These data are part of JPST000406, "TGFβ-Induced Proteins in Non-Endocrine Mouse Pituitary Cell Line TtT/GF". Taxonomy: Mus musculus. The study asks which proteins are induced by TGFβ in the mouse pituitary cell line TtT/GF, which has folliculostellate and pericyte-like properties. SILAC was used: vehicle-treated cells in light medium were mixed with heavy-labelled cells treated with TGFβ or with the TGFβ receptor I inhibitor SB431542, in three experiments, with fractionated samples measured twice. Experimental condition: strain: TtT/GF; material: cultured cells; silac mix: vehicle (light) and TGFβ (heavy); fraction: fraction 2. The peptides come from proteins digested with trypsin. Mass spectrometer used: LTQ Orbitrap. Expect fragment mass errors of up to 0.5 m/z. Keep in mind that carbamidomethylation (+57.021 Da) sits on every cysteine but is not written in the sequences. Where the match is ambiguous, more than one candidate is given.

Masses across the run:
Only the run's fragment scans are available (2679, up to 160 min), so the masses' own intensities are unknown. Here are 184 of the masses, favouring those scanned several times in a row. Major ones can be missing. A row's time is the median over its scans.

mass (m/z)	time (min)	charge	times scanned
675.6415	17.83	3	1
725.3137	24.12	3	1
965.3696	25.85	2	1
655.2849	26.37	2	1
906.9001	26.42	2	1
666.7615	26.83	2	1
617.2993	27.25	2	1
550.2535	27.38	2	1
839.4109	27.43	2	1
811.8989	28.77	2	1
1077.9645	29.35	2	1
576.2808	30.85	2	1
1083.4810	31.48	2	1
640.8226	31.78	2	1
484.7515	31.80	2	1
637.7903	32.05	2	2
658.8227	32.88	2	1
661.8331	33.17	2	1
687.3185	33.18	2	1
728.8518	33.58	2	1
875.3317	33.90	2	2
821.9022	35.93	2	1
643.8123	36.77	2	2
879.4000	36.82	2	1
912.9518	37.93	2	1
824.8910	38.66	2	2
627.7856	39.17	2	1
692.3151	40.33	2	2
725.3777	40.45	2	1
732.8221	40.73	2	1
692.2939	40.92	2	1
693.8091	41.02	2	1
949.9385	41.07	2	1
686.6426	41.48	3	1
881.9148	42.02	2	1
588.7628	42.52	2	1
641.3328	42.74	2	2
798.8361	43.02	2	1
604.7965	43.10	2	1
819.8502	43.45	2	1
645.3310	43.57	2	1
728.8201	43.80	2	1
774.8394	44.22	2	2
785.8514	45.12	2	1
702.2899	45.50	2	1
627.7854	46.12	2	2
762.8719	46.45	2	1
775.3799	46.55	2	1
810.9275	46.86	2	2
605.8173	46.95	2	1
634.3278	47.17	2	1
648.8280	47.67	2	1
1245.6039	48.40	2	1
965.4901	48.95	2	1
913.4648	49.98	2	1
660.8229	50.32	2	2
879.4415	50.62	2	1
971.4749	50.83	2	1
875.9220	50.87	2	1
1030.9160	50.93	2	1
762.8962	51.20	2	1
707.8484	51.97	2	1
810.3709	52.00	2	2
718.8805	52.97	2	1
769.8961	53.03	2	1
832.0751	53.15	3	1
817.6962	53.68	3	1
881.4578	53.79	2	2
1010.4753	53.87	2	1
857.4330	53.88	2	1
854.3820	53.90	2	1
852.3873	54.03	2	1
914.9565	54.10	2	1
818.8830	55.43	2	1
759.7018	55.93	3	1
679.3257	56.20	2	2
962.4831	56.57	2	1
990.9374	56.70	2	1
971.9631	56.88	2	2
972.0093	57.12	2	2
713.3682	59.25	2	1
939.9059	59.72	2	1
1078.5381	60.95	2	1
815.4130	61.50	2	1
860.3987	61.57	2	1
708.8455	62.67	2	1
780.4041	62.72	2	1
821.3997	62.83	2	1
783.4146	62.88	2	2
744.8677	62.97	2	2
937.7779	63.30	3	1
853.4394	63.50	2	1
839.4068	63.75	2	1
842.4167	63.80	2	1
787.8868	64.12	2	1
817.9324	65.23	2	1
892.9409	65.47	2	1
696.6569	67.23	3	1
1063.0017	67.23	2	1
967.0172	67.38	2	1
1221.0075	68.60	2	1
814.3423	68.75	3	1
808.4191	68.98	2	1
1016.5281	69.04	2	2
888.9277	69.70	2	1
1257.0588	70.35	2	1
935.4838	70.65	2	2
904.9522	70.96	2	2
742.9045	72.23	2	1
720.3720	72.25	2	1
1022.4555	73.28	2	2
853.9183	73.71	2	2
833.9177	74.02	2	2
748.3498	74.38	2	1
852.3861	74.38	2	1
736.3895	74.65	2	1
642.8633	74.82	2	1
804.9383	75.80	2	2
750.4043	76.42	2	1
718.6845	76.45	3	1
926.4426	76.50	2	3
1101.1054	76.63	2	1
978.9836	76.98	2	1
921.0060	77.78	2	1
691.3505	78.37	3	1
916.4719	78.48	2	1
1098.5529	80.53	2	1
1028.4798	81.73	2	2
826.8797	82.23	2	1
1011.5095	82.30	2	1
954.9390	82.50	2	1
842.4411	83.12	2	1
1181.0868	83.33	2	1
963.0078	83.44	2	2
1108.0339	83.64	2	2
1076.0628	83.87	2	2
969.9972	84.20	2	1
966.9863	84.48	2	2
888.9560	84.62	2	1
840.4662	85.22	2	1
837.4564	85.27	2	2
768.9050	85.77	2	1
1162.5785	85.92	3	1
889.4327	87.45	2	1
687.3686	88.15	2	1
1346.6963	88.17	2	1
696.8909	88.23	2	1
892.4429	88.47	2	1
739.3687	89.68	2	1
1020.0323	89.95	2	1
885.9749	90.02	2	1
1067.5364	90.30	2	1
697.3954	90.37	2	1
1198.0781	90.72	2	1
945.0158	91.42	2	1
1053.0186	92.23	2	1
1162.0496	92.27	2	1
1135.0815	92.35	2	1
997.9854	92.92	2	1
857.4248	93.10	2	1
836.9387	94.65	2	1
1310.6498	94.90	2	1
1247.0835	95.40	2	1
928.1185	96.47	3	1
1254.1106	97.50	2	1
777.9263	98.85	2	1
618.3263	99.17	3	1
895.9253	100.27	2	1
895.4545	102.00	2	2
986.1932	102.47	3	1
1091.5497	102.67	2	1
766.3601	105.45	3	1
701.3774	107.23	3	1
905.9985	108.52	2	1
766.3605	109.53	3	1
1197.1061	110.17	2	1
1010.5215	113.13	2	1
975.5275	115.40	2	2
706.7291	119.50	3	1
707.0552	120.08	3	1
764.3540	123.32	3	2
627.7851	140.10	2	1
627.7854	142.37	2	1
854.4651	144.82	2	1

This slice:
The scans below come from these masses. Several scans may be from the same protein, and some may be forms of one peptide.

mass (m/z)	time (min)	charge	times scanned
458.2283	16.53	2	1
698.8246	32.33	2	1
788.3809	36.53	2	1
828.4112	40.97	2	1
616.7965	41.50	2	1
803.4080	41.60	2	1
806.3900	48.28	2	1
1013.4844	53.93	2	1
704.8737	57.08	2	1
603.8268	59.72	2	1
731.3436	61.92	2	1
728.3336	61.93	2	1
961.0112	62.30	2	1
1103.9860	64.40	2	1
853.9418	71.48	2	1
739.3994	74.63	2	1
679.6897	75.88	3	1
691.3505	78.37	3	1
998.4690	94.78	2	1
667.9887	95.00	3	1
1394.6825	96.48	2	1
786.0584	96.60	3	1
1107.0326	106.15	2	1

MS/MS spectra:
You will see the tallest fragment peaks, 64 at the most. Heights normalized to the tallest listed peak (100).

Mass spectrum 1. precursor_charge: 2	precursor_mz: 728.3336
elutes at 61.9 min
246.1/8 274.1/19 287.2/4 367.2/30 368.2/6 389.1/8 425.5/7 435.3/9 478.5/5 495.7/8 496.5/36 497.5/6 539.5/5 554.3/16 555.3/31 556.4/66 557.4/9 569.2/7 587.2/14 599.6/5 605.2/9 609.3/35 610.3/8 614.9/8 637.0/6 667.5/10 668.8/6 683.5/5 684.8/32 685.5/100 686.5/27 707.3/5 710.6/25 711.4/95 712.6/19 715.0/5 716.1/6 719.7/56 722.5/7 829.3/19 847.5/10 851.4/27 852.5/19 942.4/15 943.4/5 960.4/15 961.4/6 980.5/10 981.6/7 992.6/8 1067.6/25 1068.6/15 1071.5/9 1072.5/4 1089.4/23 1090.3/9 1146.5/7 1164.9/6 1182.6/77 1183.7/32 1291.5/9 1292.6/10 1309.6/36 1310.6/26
Best match: SWDSEEILEGYK - 99%
From: Asparagine--tRNA ligase, cytoplasmic (Nars1, Q8BP47)
Marked peaks:
246.1 a2
274.1 b2
367.2 y3
368.2 y3 13C
389.1 b3
496.5 y4
497.5 y4 13C
587.2 b5-H2O
605.2 b5
609.3 y5
610.3 y5 13C
684.8 y11^2
719.7 parent-H2O^2
722.5 y6
829.3 b7-H2O
847.5 b7
851.4 y7
852.5 y7 13C
942.4 b8-H2O
943.4 b8-H2O 13C
960.4 b8
961.4 b8 13C
980.5 y8
981.6 y8 13C
1067.6 y9
1068.6 y9 13C
1071.5 b9-H2O
1072.5 b9-H2O 13C
1089.4 b9
1090.3 b9 13C
1146.5 b10
1182.6 y10
1183.7 y10 13C
1291.5 b11-H2O
1309.6 b11
1310.6 b11 13C

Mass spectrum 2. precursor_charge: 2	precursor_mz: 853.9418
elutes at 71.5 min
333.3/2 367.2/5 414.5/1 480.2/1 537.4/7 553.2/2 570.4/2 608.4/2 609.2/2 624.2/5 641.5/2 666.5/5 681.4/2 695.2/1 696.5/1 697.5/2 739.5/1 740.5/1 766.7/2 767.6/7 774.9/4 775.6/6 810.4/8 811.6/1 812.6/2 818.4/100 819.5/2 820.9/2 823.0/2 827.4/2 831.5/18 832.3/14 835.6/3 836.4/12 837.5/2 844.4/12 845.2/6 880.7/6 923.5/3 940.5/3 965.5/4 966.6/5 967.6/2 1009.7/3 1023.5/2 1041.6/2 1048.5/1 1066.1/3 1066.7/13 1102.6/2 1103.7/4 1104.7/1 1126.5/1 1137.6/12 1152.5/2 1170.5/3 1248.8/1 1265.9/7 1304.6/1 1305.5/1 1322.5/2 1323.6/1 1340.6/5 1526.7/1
Best match: VDNIQAGELTEGIWR(+6) - 99%
From: FACT complex subunit SSRP1 (Ssrp1, Q08943)
Marked peaks:
367.2 y2
537.4 y4
553.2 b5-NH3
666.5 y5
681.4 b7-NH3
767.6 y6
810.4 b8-NH3
811.6 b8-NH3 13C
880.7 y7
923.5 b9-NH3
940.5 b9
1009.7 y8
1066.7 y9
1137.6 y10
1170.5 b11
1265.9 y11
1340.6 b13

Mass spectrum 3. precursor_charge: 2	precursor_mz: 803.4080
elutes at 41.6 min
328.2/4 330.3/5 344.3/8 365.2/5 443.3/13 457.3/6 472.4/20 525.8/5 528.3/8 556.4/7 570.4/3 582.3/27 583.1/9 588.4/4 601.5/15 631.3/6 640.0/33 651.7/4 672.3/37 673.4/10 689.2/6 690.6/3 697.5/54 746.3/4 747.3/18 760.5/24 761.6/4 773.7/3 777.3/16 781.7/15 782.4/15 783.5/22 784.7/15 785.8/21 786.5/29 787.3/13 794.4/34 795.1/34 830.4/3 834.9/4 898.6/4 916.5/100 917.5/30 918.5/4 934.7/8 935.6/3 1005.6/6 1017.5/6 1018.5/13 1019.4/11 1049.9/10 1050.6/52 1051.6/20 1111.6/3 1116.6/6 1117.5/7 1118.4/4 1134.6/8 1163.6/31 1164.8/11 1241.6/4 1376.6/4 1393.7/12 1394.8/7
Best match: IVDDLK(+6)DEAEQYR(+6) - 99%
From: Splicing factor 3B subunit 1 (Sf3b1, Q99NB9)
Marked peaks:
328.2 b3
344.3 y2
443.3 b4
472.4 y3
525.8 y8^2
528.3 a5
556.4 b5
582.3 y9^2
601.5 y4
640.0 y10^2
672.3 y5
673.4 y5 13C
690.6 b6
697.5 y11^2
747.3 y12^2
783.5 y6-H2O
794.4 parent-H2O^2
898.6 y7-H2O
916.5 y7
917.5 y7 13C
934.7 b8
935.6 b8 13C
1005.6 b9
1050.6 y8
1051.6 y8 13C
1116.6 b10-H2O
1134.6 b10
1163.6 y9
1164.8 y9 13C
1393.7 y11
1394.8 y11 13C

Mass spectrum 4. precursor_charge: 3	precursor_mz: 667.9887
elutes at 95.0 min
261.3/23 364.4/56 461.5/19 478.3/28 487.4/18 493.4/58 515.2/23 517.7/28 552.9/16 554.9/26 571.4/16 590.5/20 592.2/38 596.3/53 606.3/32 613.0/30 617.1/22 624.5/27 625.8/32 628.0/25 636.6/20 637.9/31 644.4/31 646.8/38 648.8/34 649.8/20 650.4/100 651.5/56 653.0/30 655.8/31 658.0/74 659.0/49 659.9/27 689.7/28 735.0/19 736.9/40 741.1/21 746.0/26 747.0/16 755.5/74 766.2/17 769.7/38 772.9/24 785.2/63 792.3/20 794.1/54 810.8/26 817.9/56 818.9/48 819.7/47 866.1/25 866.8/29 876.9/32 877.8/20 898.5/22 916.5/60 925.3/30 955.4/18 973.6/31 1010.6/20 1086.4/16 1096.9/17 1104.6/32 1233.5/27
Best match: GITWGEDTLMEYLENPK(+6) - 99%
From: Cytochrome c, somatic (Cycs, P62897)
Marked peaks:
364.4 y3
478.3 b9-H2O^2
487.4 b9^2 or a5
493.4 y4
515.2 y8^2 or b5
552.9 b10^2
606.3 y5
644.4 b6
755.5 b13^2
769.7 y6
772.9 y13^2
866.1 y14^2
876.9 b15^2
898.5 y7
916.5 y15^2 or b16-H2O^2
973.6 b9
1104.6 b10

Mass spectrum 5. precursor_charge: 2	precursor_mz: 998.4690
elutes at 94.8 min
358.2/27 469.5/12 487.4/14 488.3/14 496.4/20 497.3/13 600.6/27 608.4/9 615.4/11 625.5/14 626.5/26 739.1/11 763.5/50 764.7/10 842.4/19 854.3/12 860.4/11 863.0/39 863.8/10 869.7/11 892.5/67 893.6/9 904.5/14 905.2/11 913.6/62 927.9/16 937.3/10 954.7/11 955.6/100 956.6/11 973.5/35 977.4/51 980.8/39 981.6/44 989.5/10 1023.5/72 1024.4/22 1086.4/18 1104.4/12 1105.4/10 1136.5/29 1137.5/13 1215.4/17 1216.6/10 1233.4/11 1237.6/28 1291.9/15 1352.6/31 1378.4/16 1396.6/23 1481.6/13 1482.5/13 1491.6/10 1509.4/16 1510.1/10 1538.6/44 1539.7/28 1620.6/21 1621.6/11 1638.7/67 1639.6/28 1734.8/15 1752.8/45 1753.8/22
Compared with scan 4, the neutral mass is about 6.02 Da lighter. Recurring here: that scan's b9 and b10. Moved by the same mass, divided by the ion's charge: scan 4's y3 to 358.2, y4 to 487.4, y6 to 763.5, y7 to 892.5, y14^2 to 863.0.
Best match: GITWGEDTLMEYLENPK - 99%
From: Cytochrome c, somatic (Cycs, P62897)
Marked peaks:
358.2 y3
487.4 y4
763.5 y6
764.7 y6 13C
842.4 b8-H2O
860.4 b8
863.0 y14^2
892.5 y7
893.6 y7 13C
904.5 y15-H2O^2
913.6 y15^2
973.5 b9
989.5 parent-H2O^2
1023.5 y8
1024.4 y8 13C
1086.4 b10-H2O
1104.4 b10
1105.4 b10 13C
1136.5 y9
1137.5 y9 13C
1237.6 y10
1352.6 y11
1396.6 b12
1481.6 y12
1482.5 y12 13C
1491.6 b13-H2O
1538.6 y13
1539.7 y13 13C
1638.7 b14
1639.6 b14 13C
1734.8 b15-H2O
1752.8 b15
1753.8 b15 13C

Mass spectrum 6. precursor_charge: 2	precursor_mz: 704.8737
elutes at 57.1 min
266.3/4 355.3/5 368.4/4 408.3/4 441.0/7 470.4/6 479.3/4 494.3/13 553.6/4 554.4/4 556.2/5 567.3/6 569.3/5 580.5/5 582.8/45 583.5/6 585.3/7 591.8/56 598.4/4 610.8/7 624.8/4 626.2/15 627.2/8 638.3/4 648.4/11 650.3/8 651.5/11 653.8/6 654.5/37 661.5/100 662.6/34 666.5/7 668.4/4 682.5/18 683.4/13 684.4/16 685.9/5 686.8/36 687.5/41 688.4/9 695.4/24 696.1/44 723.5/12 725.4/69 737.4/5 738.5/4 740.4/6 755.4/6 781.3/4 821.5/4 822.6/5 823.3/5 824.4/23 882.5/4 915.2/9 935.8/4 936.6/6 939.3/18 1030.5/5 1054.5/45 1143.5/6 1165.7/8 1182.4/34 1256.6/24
Best match: ILQDDVACDIIK(+6) - 99%
From: KRR1 small subunit processome component homolog (Krr1, Q8BGA5)
Marked peaks:
266.3 y2
355.3 b3
494.3 y4
567.3 b5-H2O
582.8 y10-H2O^2
585.3 b5
591.8 y10^2
648.4 y11^2
654.5 y5
684.4 b6
696.1 parent-H2O^2
725.4 y6
737.4 b7-H2O
755.4 b7
824.4 y7
939.3 y8
1030.5 b9
1054.5 y9
1143.5 b10
1182.4 y10
1256.6 b11

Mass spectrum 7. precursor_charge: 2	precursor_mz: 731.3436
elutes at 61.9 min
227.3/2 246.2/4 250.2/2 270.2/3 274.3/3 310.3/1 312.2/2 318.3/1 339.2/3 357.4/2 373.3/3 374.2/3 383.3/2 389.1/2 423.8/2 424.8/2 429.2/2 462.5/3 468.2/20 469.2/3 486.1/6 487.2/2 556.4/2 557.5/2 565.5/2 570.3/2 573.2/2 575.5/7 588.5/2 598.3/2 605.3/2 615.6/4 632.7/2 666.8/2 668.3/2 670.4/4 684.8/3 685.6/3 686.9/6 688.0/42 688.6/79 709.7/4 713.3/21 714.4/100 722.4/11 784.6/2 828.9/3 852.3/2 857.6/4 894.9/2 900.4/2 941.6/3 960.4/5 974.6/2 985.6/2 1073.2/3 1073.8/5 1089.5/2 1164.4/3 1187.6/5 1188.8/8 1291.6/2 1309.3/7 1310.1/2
Compared with scan 1, the neutral mass is about 6.02 Da heavier. Recurring here: scan 1's b2. Shifted by that mass: scan 1's y3 to 373.3, y5 to 615.6, y7 to 857.6, y9 to 1073.8, y10 to 1188.8.
Best match: SWDSEEILEGYK(+6) - 99%
From: Asparagine--tRNA ligase, cytoplasmic (Nars1, Q8BP47)
Marked peaks:
246.2 a2
274.3 b2
373.3 y3
615.6 y5
688.0 y11^2
722.4 parent-H2O^2
857.6 y7
1073.8 y9
1188.8 y10
1291.6 b11-H2O

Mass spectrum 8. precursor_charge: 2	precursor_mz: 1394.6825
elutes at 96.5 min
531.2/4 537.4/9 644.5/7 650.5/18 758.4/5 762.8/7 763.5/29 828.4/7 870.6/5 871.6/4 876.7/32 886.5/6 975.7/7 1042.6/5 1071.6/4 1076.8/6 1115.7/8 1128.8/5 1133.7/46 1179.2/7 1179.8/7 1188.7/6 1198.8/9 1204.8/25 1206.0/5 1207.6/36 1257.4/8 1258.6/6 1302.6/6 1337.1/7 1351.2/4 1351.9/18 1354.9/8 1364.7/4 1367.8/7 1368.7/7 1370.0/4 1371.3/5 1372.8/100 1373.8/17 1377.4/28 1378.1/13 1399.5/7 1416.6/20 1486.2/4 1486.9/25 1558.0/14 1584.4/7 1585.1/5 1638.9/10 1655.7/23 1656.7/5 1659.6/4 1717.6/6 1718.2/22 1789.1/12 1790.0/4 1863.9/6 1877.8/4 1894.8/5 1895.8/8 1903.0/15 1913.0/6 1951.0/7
Best match: DCVGPEVENACANPAAGTVILLENLR(+6) - 99%
From: Phosphoglycerate kinase 1 (Pgk1, P09411)
Marked peaks:
537.4 y4
650.5 y5
763.5 y6
876.7 y7
886.5 b8
975.7 y8
1071.6 b10
1076.8 y9
1115.7 y10-H2O
1133.7 y10
1179.2 y22^2
1198.8 y23-H2O^2
1204.8 y11
1206.0 y11 13C
1207.6 y23^2
1257.4 y24^2
1302.6 b12
1354.9 y13-H2O
1372.8 y13
1373.8 y13 13C
1416.6 b13
1486.9 y14
1558.0 y15
1638.9 b16-NH3
1655.7 b16
1656.7 b16 13C
1718.2 y16
1789.1 y17
1790.0 y17 13C
1895.8 b19-NH3
1903.0 y18
1913.0 b19

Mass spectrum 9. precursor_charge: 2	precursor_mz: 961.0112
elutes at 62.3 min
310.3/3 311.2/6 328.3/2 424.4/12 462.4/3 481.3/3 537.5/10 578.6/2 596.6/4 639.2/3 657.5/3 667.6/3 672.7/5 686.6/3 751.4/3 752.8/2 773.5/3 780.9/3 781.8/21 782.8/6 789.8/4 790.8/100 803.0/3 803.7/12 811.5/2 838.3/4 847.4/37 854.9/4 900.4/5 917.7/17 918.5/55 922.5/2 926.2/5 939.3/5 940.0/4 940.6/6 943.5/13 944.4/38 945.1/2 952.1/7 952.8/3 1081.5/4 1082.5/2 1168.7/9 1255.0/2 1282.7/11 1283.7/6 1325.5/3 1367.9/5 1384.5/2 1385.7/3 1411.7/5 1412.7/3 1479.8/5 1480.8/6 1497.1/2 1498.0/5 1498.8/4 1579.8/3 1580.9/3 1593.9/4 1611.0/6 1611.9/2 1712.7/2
Best match: IDLPAENSNSETIIITGK(+6) - 99%
From: Vigilin (Hdlbp, Q8VDJ3)
Marked peaks:
311.2 y3
424.4 y4
537.5 y5
639.2 b6
751.4 y7
781.8 y15-H2O^2
790.8 y15^2
847.4 y16^2
952.1 parent-H2O^2
1168.7 y11
1282.7 y12
1283.7 y12 13C
1411.7 y13
1412.7 y13 13C
1479.8 b14-H2O
1480.8 b14-NH3
1498.0 b14
1498.8 b14 13C
1579.8 y15
1580.9 y15 13C
1593.9 b15-NH3
1611.0 b15
1611.9 b15 13C

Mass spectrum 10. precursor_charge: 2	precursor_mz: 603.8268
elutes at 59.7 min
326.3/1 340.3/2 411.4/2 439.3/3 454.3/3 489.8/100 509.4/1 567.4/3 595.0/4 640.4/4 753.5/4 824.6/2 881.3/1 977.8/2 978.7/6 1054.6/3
Best match: LDPGAIMEQVK(+6) - 99%
From: Mitochondrial import inner membrane translocase subunit Tim13 (Timm13, P62075)
Marked peaks:
326.3 b3
454.3 b5
489.8 y9^2
509.4 y4
567.4 b6
595.0 parent-H2O^2
640.4 y5
753.5 y6
978.7 y9
1054.6 b10

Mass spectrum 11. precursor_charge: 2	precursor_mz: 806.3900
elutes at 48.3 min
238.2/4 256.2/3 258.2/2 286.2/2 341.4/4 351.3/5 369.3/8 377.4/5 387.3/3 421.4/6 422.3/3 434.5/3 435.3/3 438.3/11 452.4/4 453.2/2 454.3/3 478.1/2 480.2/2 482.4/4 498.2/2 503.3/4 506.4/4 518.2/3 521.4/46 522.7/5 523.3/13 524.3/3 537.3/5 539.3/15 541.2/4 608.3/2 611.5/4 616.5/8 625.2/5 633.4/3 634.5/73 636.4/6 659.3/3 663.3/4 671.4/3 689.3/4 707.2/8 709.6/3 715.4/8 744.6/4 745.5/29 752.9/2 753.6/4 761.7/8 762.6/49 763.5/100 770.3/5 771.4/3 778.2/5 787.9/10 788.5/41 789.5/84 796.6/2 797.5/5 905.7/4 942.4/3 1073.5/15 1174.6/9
Best match: VYEEDAVPGLTPCR(+6) - 98%
From: Cytochrome b-c1 complex subunit 1, mitochondrial (Uqcrc1, Q9CZ13)
Marked peaks:
341.4 y2
438.3 y3
503.3 b4-H2O
521.4 b4
539.3 y4
608.3 a5
634.5 y5-H2O
636.4 b5
689.3 b6-H2O
707.2 b6
709.6 y6
788.5 b7-H2O or y7-H2O
905.7 y8
942.4 b9-H2O
1073.5 b10
1174.6 b11

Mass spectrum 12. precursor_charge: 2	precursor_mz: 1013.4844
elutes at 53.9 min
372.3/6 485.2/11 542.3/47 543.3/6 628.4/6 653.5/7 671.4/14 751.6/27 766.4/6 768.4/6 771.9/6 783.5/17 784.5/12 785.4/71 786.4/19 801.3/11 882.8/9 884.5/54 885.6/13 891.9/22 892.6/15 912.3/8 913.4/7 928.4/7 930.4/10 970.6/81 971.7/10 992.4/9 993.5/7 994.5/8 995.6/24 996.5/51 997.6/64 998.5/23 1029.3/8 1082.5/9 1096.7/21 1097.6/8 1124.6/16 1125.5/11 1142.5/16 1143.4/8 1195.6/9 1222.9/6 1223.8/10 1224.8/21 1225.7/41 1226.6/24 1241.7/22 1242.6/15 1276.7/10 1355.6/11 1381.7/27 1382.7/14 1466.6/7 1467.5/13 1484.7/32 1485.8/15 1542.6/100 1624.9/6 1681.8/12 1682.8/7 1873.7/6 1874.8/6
Best match: NETGGGEGVEVLVNEPYEK(+6) - 99%
From: Phosphatidylinositol transfer protein alpha isoform (Pitpna, P53810)
Marked peaks:
542.3 y4
543.3 y4 13C
628.4 b7-NH3
653.5 y5-H2O
671.4 y5
768.4 y6-NH3
785.4 y6
786.4 y6 13C
801.3 b9
884.5 y7
885.6 y7 13C
891.9 y17^2
912.3 b10-H2O
930.4 b10
997.6 y8
998.5 y8 13C
1096.7 y9
1097.6 y9 13C
1124.6 b12-H2O
1142.5 b12
1143.4 b12 13C
1225.7 y10
1226.6 y10 13C
1241.7 b13
1242.6 b13 13C
1355.6 b14
1381.7 y12
1382.7 y12 13C
1484.7 b15
1485.8 b15 13C
1624.9 y15
1681.8 y16
1682.8 y16 13C

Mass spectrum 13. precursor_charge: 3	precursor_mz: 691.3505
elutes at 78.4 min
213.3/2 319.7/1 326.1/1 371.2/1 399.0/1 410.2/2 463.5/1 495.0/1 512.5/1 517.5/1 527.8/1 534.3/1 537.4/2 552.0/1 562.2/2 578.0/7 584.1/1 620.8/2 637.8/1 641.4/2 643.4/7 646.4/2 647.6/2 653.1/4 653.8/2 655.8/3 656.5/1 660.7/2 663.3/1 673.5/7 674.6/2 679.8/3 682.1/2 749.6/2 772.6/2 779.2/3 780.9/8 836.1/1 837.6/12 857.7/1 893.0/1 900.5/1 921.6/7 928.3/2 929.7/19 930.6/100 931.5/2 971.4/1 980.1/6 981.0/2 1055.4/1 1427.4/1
Best match: IVGELEQMVSEDVPLDHR(+6) - 99%
From: Vigilin (Hdlbp, Q8VDJ3)
Marked peaks:
537.4 y9^2
578.0 y10-H2O^2
643.4 y5
780.9 y13^2
837.6 y14^2
921.6 y16-H2O^2
930.6 y16^2
980.1 y17^2

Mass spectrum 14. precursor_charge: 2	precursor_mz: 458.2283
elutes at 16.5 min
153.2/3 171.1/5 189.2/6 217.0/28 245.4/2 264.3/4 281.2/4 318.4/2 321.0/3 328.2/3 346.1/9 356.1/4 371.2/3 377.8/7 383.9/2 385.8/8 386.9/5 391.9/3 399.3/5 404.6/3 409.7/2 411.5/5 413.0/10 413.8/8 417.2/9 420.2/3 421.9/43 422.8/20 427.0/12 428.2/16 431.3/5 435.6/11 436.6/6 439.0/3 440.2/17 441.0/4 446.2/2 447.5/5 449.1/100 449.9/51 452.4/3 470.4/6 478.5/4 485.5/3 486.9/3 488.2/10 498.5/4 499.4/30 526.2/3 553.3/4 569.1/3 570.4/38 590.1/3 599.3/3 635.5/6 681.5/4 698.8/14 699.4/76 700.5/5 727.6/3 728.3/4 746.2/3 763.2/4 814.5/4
Best match: TDEAAFQK(+6) - 99%
From: Protein S100-A4 (S100a4, P07091)
Marked peaks:
153.2 y1
189.2 a2
217.0 b2
264.3 y2-NH3
281.2 y2
328.2 b3-H2O
346.1 b3
417.2 b4
428.2 y3
449.1 parent-H2O^2
488.2 b5
499.4 y4
553.3 y5-NH3
570.4 y5
681.5 y6-H2O
699.4 y6
700.5 y6 13C
763.2 b7
814.5 y7

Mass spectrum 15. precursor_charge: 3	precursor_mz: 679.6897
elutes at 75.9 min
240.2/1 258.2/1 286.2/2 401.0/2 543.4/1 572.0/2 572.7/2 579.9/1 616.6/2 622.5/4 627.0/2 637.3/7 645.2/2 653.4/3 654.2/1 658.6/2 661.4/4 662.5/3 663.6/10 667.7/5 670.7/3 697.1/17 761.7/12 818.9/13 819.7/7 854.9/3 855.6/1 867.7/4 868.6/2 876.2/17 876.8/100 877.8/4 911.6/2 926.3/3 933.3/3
Best match: DGIDDESYGQIFK(+6)PIISK(+6) - 99%
From: Histone deacetylase 2 (Hdac2, P70288)
Marked peaks:
572.0 y10^2
622.5 y16^3
653.4 y11^2
670.7 b12^2
697.1 y12^2
761.7 y13^2
818.9 y14^2
876.8 y15^2
933.3 y16^2

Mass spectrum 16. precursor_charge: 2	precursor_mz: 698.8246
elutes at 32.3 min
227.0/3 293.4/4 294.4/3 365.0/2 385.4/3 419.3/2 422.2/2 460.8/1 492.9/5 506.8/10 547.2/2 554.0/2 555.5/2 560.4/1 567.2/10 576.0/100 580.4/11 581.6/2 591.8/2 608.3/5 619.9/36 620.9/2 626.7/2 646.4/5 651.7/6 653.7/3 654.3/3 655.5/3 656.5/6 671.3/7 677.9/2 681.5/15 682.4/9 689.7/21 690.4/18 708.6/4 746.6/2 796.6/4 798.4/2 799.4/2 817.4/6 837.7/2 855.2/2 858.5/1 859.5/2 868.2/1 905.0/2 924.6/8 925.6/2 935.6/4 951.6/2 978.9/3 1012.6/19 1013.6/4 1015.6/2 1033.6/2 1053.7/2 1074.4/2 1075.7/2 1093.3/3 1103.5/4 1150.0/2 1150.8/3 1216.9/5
Best match: MDPESEGASQALR(+6) - 99%
From: Pre-B-cell leukemia transcription factor-interacting protein 1 (Pbxip1, Q3TVI8)
Marked peaks:
567.2 y11-H2O^2
576.0 y11^2
580.4 y5
651.7 y6
671.3 b6-H2O
689.7 parent-H2O^2
708.6 y7
817.4 b8
837.7 y8
924.6 y9
925.6 y9 13C
1015.6 b10-NH3
1053.7 y10
1103.5 b11
1150.8 y11

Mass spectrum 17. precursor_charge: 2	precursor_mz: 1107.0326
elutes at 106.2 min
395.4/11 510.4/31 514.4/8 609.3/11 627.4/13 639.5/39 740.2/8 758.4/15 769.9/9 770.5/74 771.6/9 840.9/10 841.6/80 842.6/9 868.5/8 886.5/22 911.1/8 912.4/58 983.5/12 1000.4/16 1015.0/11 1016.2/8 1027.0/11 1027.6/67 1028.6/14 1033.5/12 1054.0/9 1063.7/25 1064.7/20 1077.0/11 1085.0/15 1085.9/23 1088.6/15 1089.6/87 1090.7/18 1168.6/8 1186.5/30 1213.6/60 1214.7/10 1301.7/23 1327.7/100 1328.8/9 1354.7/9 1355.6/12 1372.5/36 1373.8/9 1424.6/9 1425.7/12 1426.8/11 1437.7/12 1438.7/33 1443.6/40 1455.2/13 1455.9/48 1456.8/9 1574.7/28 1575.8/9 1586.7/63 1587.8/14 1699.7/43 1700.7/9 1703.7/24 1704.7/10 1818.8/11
Best match: LASEILMQNWDAAMEDLTR(+6) - 99%
From: Eukaryotic translation initiation factor 3 subunit E (Eif3e, P60229)
Marked peaks:
395.4 y3
510.4 y4
514.4 b5
609.3 b6-H2O
627.4 b6
639.5 y5
758.4 b7
770.5 y6
771.6 y6 13C
841.6 y7
842.6 y7 13C
868.5 b8-H2O
886.5 b8
912.4 y8
983.5 b9-NH3
1000.4 b9
1015.0 y17^2
1027.6 y9
1028.6 y9 13C
1168.6 b10-H2O
1186.5 b10
1213.6 y10
1214.7 y10 13C
1301.7 b11
1327.7 y11
1328.8 y11 13C
1354.7 b12-H2O
1355.6 b12-NH3
1372.5 b12
1425.7 b13-H2O
1426.8 b13-H2O 13C
1437.7 y12-H2O
1443.6 b13
1455.9 y12
1456.8 y12 13C
1574.7 b14
1575.8 b14 13C
1586.7 y13
1587.8 y13 13C
1699.7 y14
1700.7 y14 13C
1703.7 b15
1704.7 b15 13C
1818.8 b16

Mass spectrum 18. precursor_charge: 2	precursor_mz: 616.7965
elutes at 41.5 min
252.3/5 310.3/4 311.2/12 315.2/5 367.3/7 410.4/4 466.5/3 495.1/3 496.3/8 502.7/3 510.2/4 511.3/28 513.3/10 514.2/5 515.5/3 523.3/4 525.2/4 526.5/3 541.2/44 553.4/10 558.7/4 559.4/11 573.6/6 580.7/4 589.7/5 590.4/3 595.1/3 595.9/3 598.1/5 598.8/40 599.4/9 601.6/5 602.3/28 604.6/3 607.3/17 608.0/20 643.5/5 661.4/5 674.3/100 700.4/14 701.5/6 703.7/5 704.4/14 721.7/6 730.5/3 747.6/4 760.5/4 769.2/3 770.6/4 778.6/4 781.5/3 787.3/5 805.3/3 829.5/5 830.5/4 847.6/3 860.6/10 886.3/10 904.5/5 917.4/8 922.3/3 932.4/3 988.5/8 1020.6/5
Best match: EDAGWYTVSAK(+6) - 99%
From: Palladin (Palld, Q9ET54)
Marked peaks:
311.2 y3
410.4 y4
511.3 y5
541.2 b5-H2O
608.0 parent-H2O^2
674.3 y6
805.3 b7-H2O
860.6 y7
917.4 y8
988.5 y9

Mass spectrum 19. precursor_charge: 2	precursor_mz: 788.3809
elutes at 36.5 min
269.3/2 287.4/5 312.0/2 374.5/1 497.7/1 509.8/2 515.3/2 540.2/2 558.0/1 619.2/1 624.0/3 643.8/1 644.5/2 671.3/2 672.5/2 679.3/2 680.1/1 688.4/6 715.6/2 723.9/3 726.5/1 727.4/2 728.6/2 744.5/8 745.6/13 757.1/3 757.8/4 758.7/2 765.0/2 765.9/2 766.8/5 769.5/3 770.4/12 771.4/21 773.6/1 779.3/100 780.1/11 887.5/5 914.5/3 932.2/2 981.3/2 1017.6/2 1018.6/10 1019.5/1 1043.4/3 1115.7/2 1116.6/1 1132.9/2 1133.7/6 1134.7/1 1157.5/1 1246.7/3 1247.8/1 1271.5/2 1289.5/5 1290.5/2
Best match: EAELDMNEELDK(+6)K(+6) - 99%
From: Platelet-activating factor acetylhydrolase IB subunit beta (Pafah1b1, P63005)
Marked peaks:
287.4 y2
515.3 y4
540.2 b5-H2O
624.0 y10^2
644.5 y5
688.4 y11^2
723.9 y12^2
779.3 parent-H2O^2
887.5 y7
914.5 b8-H2O
1018.6 y8
1019.5 y8 13C
1043.4 b9-H2O
1133.7 y9
1134.7 y9 13C
1246.7 y10
1247.8 y10 13C
1271.5 b11-H2O
1289.5 b11
1290.5 b11 13C

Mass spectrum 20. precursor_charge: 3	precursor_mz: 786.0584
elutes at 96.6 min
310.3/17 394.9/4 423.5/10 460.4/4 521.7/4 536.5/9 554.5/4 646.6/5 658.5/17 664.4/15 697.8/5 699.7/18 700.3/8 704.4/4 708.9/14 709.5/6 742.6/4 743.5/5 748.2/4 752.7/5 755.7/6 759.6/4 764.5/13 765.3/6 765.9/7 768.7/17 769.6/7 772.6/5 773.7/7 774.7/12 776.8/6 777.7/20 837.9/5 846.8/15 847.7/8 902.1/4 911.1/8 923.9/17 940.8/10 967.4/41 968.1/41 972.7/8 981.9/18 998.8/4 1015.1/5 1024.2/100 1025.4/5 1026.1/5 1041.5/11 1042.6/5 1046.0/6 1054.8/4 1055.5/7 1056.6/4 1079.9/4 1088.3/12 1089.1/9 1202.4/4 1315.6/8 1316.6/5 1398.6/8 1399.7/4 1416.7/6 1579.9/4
Best match: no peptide assigned

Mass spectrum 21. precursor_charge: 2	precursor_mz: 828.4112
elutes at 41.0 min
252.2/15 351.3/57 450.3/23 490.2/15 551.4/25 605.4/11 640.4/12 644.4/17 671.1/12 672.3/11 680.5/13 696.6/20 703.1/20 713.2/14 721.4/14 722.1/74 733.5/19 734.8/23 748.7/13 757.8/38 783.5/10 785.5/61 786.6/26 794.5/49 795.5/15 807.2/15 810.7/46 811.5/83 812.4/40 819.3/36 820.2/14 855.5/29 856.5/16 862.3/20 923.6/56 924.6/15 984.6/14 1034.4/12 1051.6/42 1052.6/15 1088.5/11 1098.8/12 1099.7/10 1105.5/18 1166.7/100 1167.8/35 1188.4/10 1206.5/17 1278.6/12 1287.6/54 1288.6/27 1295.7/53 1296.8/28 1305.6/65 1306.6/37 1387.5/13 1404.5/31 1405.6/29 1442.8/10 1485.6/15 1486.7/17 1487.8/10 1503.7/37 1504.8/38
Best match: AAAFEDQENETVVVK(+6) - 99%
From: Talin-1 (Tln1, P26039)
Marked peaks:
252.2 y2
351.3 y3
450.3 y4
490.2 b5
551.4 y5
605.4 b6
680.5 y6
722.1 y12^2
733.5 b7
757.8 y13^2
794.5 y7
795.5 y7 13C
819.3 parent-H2O^2
862.3 b8
923.6 y8
924.6 y8 13C
1051.6 y9
1052.6 y9 13C
1088.5 b10-NH3
1105.5 b10
1166.7 y10
1167.8 y10 13C
1188.4 b11-H2O
1206.5 b11
1278.6 y11-NH3
1287.6 b12-H2O
1295.7 y11
1296.8 y11 13C
1305.6 b12
1306.6 b12 13C
1404.5 b13
1405.6 b13 13C
1442.8 y12
1486.7 b14-NH3
1487.8 b14-NH3 13C
1503.7 b14
1504.8 b14 13C

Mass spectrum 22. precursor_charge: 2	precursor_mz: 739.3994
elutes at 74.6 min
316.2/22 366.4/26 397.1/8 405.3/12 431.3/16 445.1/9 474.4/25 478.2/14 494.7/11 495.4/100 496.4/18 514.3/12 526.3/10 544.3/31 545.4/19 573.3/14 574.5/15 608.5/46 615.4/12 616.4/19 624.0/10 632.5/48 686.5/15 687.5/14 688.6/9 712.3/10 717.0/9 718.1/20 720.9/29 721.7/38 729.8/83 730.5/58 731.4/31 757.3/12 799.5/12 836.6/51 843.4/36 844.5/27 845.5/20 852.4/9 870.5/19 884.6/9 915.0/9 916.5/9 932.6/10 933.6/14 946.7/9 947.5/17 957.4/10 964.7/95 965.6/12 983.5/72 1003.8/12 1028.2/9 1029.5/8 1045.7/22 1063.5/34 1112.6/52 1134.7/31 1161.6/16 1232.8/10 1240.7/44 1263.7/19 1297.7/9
Best match: TLEAVQDLLEQGR(+6) - 99%
From: Fatty acid synthase (Fasn, P19096)
Marked peaks:
316.2 a3
366.4 y3
495.4 y4
514.3 b5
608.5 y5
632.5 y11^2
721.7 y6
730.5 parent-H2O^2
757.3 b7
836.6 y7
870.5 b8
947.5 y8-NH3
964.7 y8
965.6 y8 13C
1063.5 y9
1112.6 b10
1134.7 y10
1240.7 b11
1263.7 y11
1297.7 b12

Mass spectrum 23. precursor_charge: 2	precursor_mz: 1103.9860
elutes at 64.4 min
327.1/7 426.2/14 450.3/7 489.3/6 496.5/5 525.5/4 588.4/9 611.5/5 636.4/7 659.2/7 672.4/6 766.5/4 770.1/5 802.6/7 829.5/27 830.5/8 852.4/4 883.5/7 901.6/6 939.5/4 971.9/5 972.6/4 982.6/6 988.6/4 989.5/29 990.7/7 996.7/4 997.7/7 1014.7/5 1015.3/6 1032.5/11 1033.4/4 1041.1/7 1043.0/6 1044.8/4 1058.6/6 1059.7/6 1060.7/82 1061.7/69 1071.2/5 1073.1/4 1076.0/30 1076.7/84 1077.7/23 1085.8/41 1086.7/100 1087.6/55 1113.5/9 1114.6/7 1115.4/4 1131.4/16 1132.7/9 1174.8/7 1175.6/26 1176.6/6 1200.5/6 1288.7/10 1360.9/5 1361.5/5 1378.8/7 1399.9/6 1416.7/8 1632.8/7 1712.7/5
Best match: MTVNESEQLVSCSMDDTVR(+6) - 99%
From: WD repeat-containing protein 1 (Wdr1, O88342)
Marked peaks:
496.5 y4
588.4 y10^2
611.5 y5
829.5 y7
830.5 y7 13C
901.6 b8-H2O
989.5 y8
990.7 y8 13C
1014.7 b9-H2O
1032.5 b9
1033.4 b9 13C
1058.6 y9-H2O
1076.7 y9
1077.7 y9 13C
1113.5 b10-H2O
1131.4 b10
1175.6 y10
1176.6 y10 13C
1288.7 y11
1378.8 b12
1416.7 y12
1632.8 y14

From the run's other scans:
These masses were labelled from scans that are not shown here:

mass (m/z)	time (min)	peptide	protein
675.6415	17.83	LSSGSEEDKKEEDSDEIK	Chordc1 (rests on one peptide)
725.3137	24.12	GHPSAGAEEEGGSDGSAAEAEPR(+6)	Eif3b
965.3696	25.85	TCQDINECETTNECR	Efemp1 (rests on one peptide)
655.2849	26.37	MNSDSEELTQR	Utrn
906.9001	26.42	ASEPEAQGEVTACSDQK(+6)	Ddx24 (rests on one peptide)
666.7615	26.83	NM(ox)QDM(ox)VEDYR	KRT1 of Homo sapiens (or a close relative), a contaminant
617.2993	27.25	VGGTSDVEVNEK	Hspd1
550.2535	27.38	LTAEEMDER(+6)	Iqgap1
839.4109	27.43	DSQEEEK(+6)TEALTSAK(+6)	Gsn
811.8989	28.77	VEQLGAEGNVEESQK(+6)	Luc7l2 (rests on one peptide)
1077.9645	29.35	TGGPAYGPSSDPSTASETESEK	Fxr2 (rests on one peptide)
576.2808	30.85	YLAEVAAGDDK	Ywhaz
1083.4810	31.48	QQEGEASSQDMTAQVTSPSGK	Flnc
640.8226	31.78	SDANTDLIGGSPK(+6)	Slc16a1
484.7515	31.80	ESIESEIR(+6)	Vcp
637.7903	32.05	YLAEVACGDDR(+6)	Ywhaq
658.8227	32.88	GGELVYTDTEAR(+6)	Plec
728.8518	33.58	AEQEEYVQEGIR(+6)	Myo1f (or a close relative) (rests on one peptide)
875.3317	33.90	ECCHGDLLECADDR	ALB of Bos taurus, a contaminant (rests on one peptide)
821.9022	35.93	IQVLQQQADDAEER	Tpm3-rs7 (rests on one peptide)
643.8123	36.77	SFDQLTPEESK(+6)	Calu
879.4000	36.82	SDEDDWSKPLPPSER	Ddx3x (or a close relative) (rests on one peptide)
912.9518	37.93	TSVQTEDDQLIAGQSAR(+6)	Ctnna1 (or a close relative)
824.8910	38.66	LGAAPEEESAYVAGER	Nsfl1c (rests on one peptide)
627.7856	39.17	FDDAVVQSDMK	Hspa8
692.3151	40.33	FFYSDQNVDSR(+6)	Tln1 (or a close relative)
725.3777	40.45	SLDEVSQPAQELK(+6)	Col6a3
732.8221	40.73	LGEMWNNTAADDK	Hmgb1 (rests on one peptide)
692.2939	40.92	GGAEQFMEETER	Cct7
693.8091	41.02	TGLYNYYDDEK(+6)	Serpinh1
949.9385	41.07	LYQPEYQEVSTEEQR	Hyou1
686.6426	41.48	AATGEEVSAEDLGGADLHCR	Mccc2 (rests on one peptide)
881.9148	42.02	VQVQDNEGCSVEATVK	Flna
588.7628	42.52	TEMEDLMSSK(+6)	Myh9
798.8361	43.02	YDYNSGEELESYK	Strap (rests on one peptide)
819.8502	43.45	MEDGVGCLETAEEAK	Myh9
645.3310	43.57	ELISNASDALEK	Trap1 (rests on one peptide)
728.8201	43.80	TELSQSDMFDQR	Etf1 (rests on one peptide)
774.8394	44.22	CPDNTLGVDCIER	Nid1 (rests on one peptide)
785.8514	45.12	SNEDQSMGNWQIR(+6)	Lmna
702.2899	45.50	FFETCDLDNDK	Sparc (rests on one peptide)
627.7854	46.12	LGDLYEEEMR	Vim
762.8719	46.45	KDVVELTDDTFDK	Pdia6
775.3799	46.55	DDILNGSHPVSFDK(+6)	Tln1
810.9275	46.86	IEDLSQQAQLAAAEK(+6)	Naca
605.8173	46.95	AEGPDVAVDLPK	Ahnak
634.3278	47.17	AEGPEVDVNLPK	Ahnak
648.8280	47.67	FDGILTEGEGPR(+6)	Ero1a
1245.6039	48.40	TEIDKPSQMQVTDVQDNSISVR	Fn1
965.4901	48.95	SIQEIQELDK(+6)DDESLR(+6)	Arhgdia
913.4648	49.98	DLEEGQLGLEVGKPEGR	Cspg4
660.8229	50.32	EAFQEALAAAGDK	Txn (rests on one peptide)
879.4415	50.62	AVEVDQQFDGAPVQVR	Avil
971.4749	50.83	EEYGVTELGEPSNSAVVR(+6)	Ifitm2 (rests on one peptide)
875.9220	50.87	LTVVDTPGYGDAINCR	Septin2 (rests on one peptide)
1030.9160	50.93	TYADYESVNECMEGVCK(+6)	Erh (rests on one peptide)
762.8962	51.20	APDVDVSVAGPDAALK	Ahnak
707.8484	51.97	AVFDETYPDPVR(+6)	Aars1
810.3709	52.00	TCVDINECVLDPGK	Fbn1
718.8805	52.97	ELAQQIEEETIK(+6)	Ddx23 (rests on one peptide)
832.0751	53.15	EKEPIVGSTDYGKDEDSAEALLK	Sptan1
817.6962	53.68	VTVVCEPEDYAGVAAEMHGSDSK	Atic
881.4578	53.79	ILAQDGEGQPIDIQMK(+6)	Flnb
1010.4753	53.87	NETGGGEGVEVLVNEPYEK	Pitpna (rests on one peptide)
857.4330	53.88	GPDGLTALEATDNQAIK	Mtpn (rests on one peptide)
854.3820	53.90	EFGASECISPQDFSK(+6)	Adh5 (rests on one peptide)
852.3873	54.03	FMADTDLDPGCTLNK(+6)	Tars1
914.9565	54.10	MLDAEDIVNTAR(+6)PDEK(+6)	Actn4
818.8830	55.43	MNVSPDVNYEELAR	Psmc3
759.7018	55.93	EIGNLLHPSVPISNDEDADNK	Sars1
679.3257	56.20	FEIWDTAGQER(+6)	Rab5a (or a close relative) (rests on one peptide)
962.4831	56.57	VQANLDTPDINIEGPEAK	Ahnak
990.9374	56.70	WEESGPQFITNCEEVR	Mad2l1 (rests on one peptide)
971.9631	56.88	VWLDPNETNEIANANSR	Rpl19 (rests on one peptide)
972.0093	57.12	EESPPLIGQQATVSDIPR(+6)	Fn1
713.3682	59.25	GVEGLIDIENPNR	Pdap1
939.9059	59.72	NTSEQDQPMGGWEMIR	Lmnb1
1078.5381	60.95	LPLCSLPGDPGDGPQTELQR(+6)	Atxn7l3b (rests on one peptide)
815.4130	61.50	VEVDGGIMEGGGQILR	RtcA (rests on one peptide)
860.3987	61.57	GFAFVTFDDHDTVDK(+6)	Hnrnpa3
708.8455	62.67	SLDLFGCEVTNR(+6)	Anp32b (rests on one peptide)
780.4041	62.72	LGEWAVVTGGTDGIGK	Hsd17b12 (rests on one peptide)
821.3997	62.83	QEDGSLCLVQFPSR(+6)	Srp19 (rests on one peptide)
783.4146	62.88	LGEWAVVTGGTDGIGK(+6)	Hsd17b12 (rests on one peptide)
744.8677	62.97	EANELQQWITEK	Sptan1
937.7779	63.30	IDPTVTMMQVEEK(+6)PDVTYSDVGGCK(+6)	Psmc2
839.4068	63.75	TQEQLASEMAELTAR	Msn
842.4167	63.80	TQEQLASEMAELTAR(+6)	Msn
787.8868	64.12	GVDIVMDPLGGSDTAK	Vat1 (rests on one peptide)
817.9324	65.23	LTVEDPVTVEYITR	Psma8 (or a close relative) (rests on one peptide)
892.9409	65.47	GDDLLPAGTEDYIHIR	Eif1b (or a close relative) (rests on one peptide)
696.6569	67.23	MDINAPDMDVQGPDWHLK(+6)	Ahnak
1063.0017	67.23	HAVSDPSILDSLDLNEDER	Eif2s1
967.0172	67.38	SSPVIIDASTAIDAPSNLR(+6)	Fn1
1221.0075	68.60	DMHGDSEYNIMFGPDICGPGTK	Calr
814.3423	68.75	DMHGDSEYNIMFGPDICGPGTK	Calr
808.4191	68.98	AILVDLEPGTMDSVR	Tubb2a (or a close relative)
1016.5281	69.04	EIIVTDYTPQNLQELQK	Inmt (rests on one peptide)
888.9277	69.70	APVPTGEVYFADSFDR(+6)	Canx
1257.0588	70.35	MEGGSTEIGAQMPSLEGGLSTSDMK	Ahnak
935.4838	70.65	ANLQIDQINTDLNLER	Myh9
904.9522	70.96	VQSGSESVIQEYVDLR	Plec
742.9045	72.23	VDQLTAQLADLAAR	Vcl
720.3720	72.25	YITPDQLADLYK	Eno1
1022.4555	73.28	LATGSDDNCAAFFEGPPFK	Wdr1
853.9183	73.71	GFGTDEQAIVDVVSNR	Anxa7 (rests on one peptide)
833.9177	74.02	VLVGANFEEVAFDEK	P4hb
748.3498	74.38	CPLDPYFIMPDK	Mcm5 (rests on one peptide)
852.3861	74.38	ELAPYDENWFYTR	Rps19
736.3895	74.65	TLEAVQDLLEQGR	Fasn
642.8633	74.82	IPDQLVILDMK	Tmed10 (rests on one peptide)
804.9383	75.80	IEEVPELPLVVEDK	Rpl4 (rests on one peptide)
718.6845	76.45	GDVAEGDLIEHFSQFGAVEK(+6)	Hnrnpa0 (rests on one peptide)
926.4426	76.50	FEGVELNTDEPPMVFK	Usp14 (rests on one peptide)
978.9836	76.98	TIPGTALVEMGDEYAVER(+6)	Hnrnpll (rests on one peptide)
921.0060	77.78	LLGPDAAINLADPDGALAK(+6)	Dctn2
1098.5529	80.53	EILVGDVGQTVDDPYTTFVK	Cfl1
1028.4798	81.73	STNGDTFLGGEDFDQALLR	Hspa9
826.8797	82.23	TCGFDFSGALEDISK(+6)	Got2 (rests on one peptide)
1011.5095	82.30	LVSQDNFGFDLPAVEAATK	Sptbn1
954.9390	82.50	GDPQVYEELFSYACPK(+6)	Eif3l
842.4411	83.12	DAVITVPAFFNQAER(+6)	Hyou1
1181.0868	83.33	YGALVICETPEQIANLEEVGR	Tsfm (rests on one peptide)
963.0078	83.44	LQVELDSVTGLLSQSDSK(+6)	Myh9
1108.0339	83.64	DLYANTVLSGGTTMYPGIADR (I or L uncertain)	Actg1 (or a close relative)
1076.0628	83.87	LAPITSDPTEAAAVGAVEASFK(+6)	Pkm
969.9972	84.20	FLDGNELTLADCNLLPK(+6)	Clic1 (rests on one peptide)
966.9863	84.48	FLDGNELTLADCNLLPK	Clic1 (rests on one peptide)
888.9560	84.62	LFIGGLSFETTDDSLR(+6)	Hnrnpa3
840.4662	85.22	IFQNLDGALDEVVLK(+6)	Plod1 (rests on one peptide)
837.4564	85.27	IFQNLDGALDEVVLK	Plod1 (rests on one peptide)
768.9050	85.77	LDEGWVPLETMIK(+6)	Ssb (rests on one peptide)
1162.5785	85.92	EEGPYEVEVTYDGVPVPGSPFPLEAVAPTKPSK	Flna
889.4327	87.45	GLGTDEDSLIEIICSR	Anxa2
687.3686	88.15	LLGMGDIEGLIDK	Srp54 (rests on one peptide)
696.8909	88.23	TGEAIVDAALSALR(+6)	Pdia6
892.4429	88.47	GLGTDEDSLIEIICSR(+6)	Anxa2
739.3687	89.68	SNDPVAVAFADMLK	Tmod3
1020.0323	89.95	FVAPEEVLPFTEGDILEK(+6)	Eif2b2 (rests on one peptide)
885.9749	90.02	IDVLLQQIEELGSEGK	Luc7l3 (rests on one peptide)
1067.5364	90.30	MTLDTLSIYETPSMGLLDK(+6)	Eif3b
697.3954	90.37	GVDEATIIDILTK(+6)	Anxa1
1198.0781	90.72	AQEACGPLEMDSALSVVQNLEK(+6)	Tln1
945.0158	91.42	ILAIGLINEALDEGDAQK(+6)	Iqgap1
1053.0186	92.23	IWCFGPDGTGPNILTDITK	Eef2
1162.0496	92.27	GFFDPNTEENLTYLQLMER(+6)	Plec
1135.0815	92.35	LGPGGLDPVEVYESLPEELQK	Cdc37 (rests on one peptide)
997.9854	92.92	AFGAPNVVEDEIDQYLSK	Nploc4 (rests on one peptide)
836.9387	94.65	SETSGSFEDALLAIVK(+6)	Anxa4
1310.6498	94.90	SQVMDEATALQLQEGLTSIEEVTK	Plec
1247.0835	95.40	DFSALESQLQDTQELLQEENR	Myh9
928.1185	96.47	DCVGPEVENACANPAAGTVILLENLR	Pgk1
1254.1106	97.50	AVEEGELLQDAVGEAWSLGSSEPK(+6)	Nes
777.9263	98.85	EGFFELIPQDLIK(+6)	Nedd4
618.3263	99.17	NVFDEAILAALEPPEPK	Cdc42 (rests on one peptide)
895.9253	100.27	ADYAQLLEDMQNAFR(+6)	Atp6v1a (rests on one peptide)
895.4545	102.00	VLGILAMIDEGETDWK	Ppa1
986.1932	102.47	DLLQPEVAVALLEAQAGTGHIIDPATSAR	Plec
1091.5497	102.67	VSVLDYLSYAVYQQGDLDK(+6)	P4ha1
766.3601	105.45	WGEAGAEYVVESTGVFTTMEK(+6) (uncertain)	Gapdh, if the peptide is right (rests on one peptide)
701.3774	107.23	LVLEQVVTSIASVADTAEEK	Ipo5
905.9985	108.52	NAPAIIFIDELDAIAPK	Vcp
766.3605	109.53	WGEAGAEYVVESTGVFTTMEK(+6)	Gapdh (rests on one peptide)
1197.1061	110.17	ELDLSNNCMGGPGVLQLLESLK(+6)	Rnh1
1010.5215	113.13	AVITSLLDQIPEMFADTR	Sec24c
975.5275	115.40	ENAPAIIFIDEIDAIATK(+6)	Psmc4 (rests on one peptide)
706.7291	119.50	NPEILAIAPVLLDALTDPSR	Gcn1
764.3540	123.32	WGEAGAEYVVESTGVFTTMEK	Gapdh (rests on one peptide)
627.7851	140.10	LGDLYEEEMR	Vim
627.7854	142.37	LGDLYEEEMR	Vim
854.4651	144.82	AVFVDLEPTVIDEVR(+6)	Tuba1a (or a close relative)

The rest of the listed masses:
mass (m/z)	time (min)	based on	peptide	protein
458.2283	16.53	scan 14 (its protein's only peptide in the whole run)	TDEAAFQK(+6)	S100a4 (rests on one peptide)
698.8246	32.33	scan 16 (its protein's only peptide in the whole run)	MDPESEGASQALR(+6)	Pbxip1 (rests on one peptide)
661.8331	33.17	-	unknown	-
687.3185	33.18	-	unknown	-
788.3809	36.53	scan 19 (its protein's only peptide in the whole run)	EAELDMNEELDK(+6)K(+6)	Pafah1b1 (rests on one peptide)
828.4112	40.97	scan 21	AAAFEDQENETVVVK(+6)	Tln1
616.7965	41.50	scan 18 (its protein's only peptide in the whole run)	EDAGWYTVSAK(+6)	Palld (rests on one peptide)
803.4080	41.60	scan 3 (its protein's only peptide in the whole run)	IVDDLK(+6)DEAEQYR(+6)	Sf3b1 (rests on one peptide)
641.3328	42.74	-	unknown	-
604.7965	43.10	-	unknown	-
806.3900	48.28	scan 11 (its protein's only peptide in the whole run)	VYEEDAVPGLTPCR(+6)	Uqcrc1 (rests on one peptide)
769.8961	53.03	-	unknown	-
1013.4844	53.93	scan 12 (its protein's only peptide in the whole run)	NETGGGEGVEVLVNEPYEK(+6)	Pitpna (rests on one peptide)
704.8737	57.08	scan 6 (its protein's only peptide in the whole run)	ILQDDVACDIIK(+6)	Krr1 (rests on one peptide)
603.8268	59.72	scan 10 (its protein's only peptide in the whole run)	LDPGAIMEQVK(+6)	Timm13 (rests on one peptide)
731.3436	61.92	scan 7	SWDSEEILEGYK(+6)	Nars1
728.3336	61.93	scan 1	SWDSEEILEGYK	Nars1
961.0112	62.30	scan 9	IDLPAENSNSETIIITGK(+6)	Hdlbp
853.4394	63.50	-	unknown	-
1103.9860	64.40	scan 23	MTVNESEQLVSCSMDDTVR(+6)	Wdr1
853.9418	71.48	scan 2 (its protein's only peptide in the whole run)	VDNIQAGELTEGIWR(+6)	Ssrp1 (rests on one peptide)
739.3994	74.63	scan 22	TLEAVQDLLEQGR(+6)	Fasn
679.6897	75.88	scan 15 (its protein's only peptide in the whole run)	DGIDDESYGQIFK(+6)PIISK(+6)	Hdac2 (rests on one peptide)
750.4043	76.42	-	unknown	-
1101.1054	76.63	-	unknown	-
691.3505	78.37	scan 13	IVGELEQMVSEDVPLDHR(+6)	Hdlbp
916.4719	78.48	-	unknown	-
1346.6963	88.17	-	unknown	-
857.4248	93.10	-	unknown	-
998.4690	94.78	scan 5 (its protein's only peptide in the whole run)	GITWGEDTLMEYLENPK	Cycs (rests on one peptide)
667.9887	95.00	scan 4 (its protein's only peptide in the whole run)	GITWGEDTLMEYLENPK(+6)	Cycs (rests on one peptide)
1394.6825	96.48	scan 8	DCVGPEVENACANPAAGTVILLENLR(+6)	Pgk1
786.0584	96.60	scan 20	unknown	-
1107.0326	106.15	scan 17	LASEILMQNWDAAMEDLTR(+6)	Eif3e
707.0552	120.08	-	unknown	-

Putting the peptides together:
- Scans 9 and 13: 2 peptides of Vigilin (Hdlbp, Q8VDJ3). These scans cover residues 615-632 and 1120-1137 of its 1268 residues.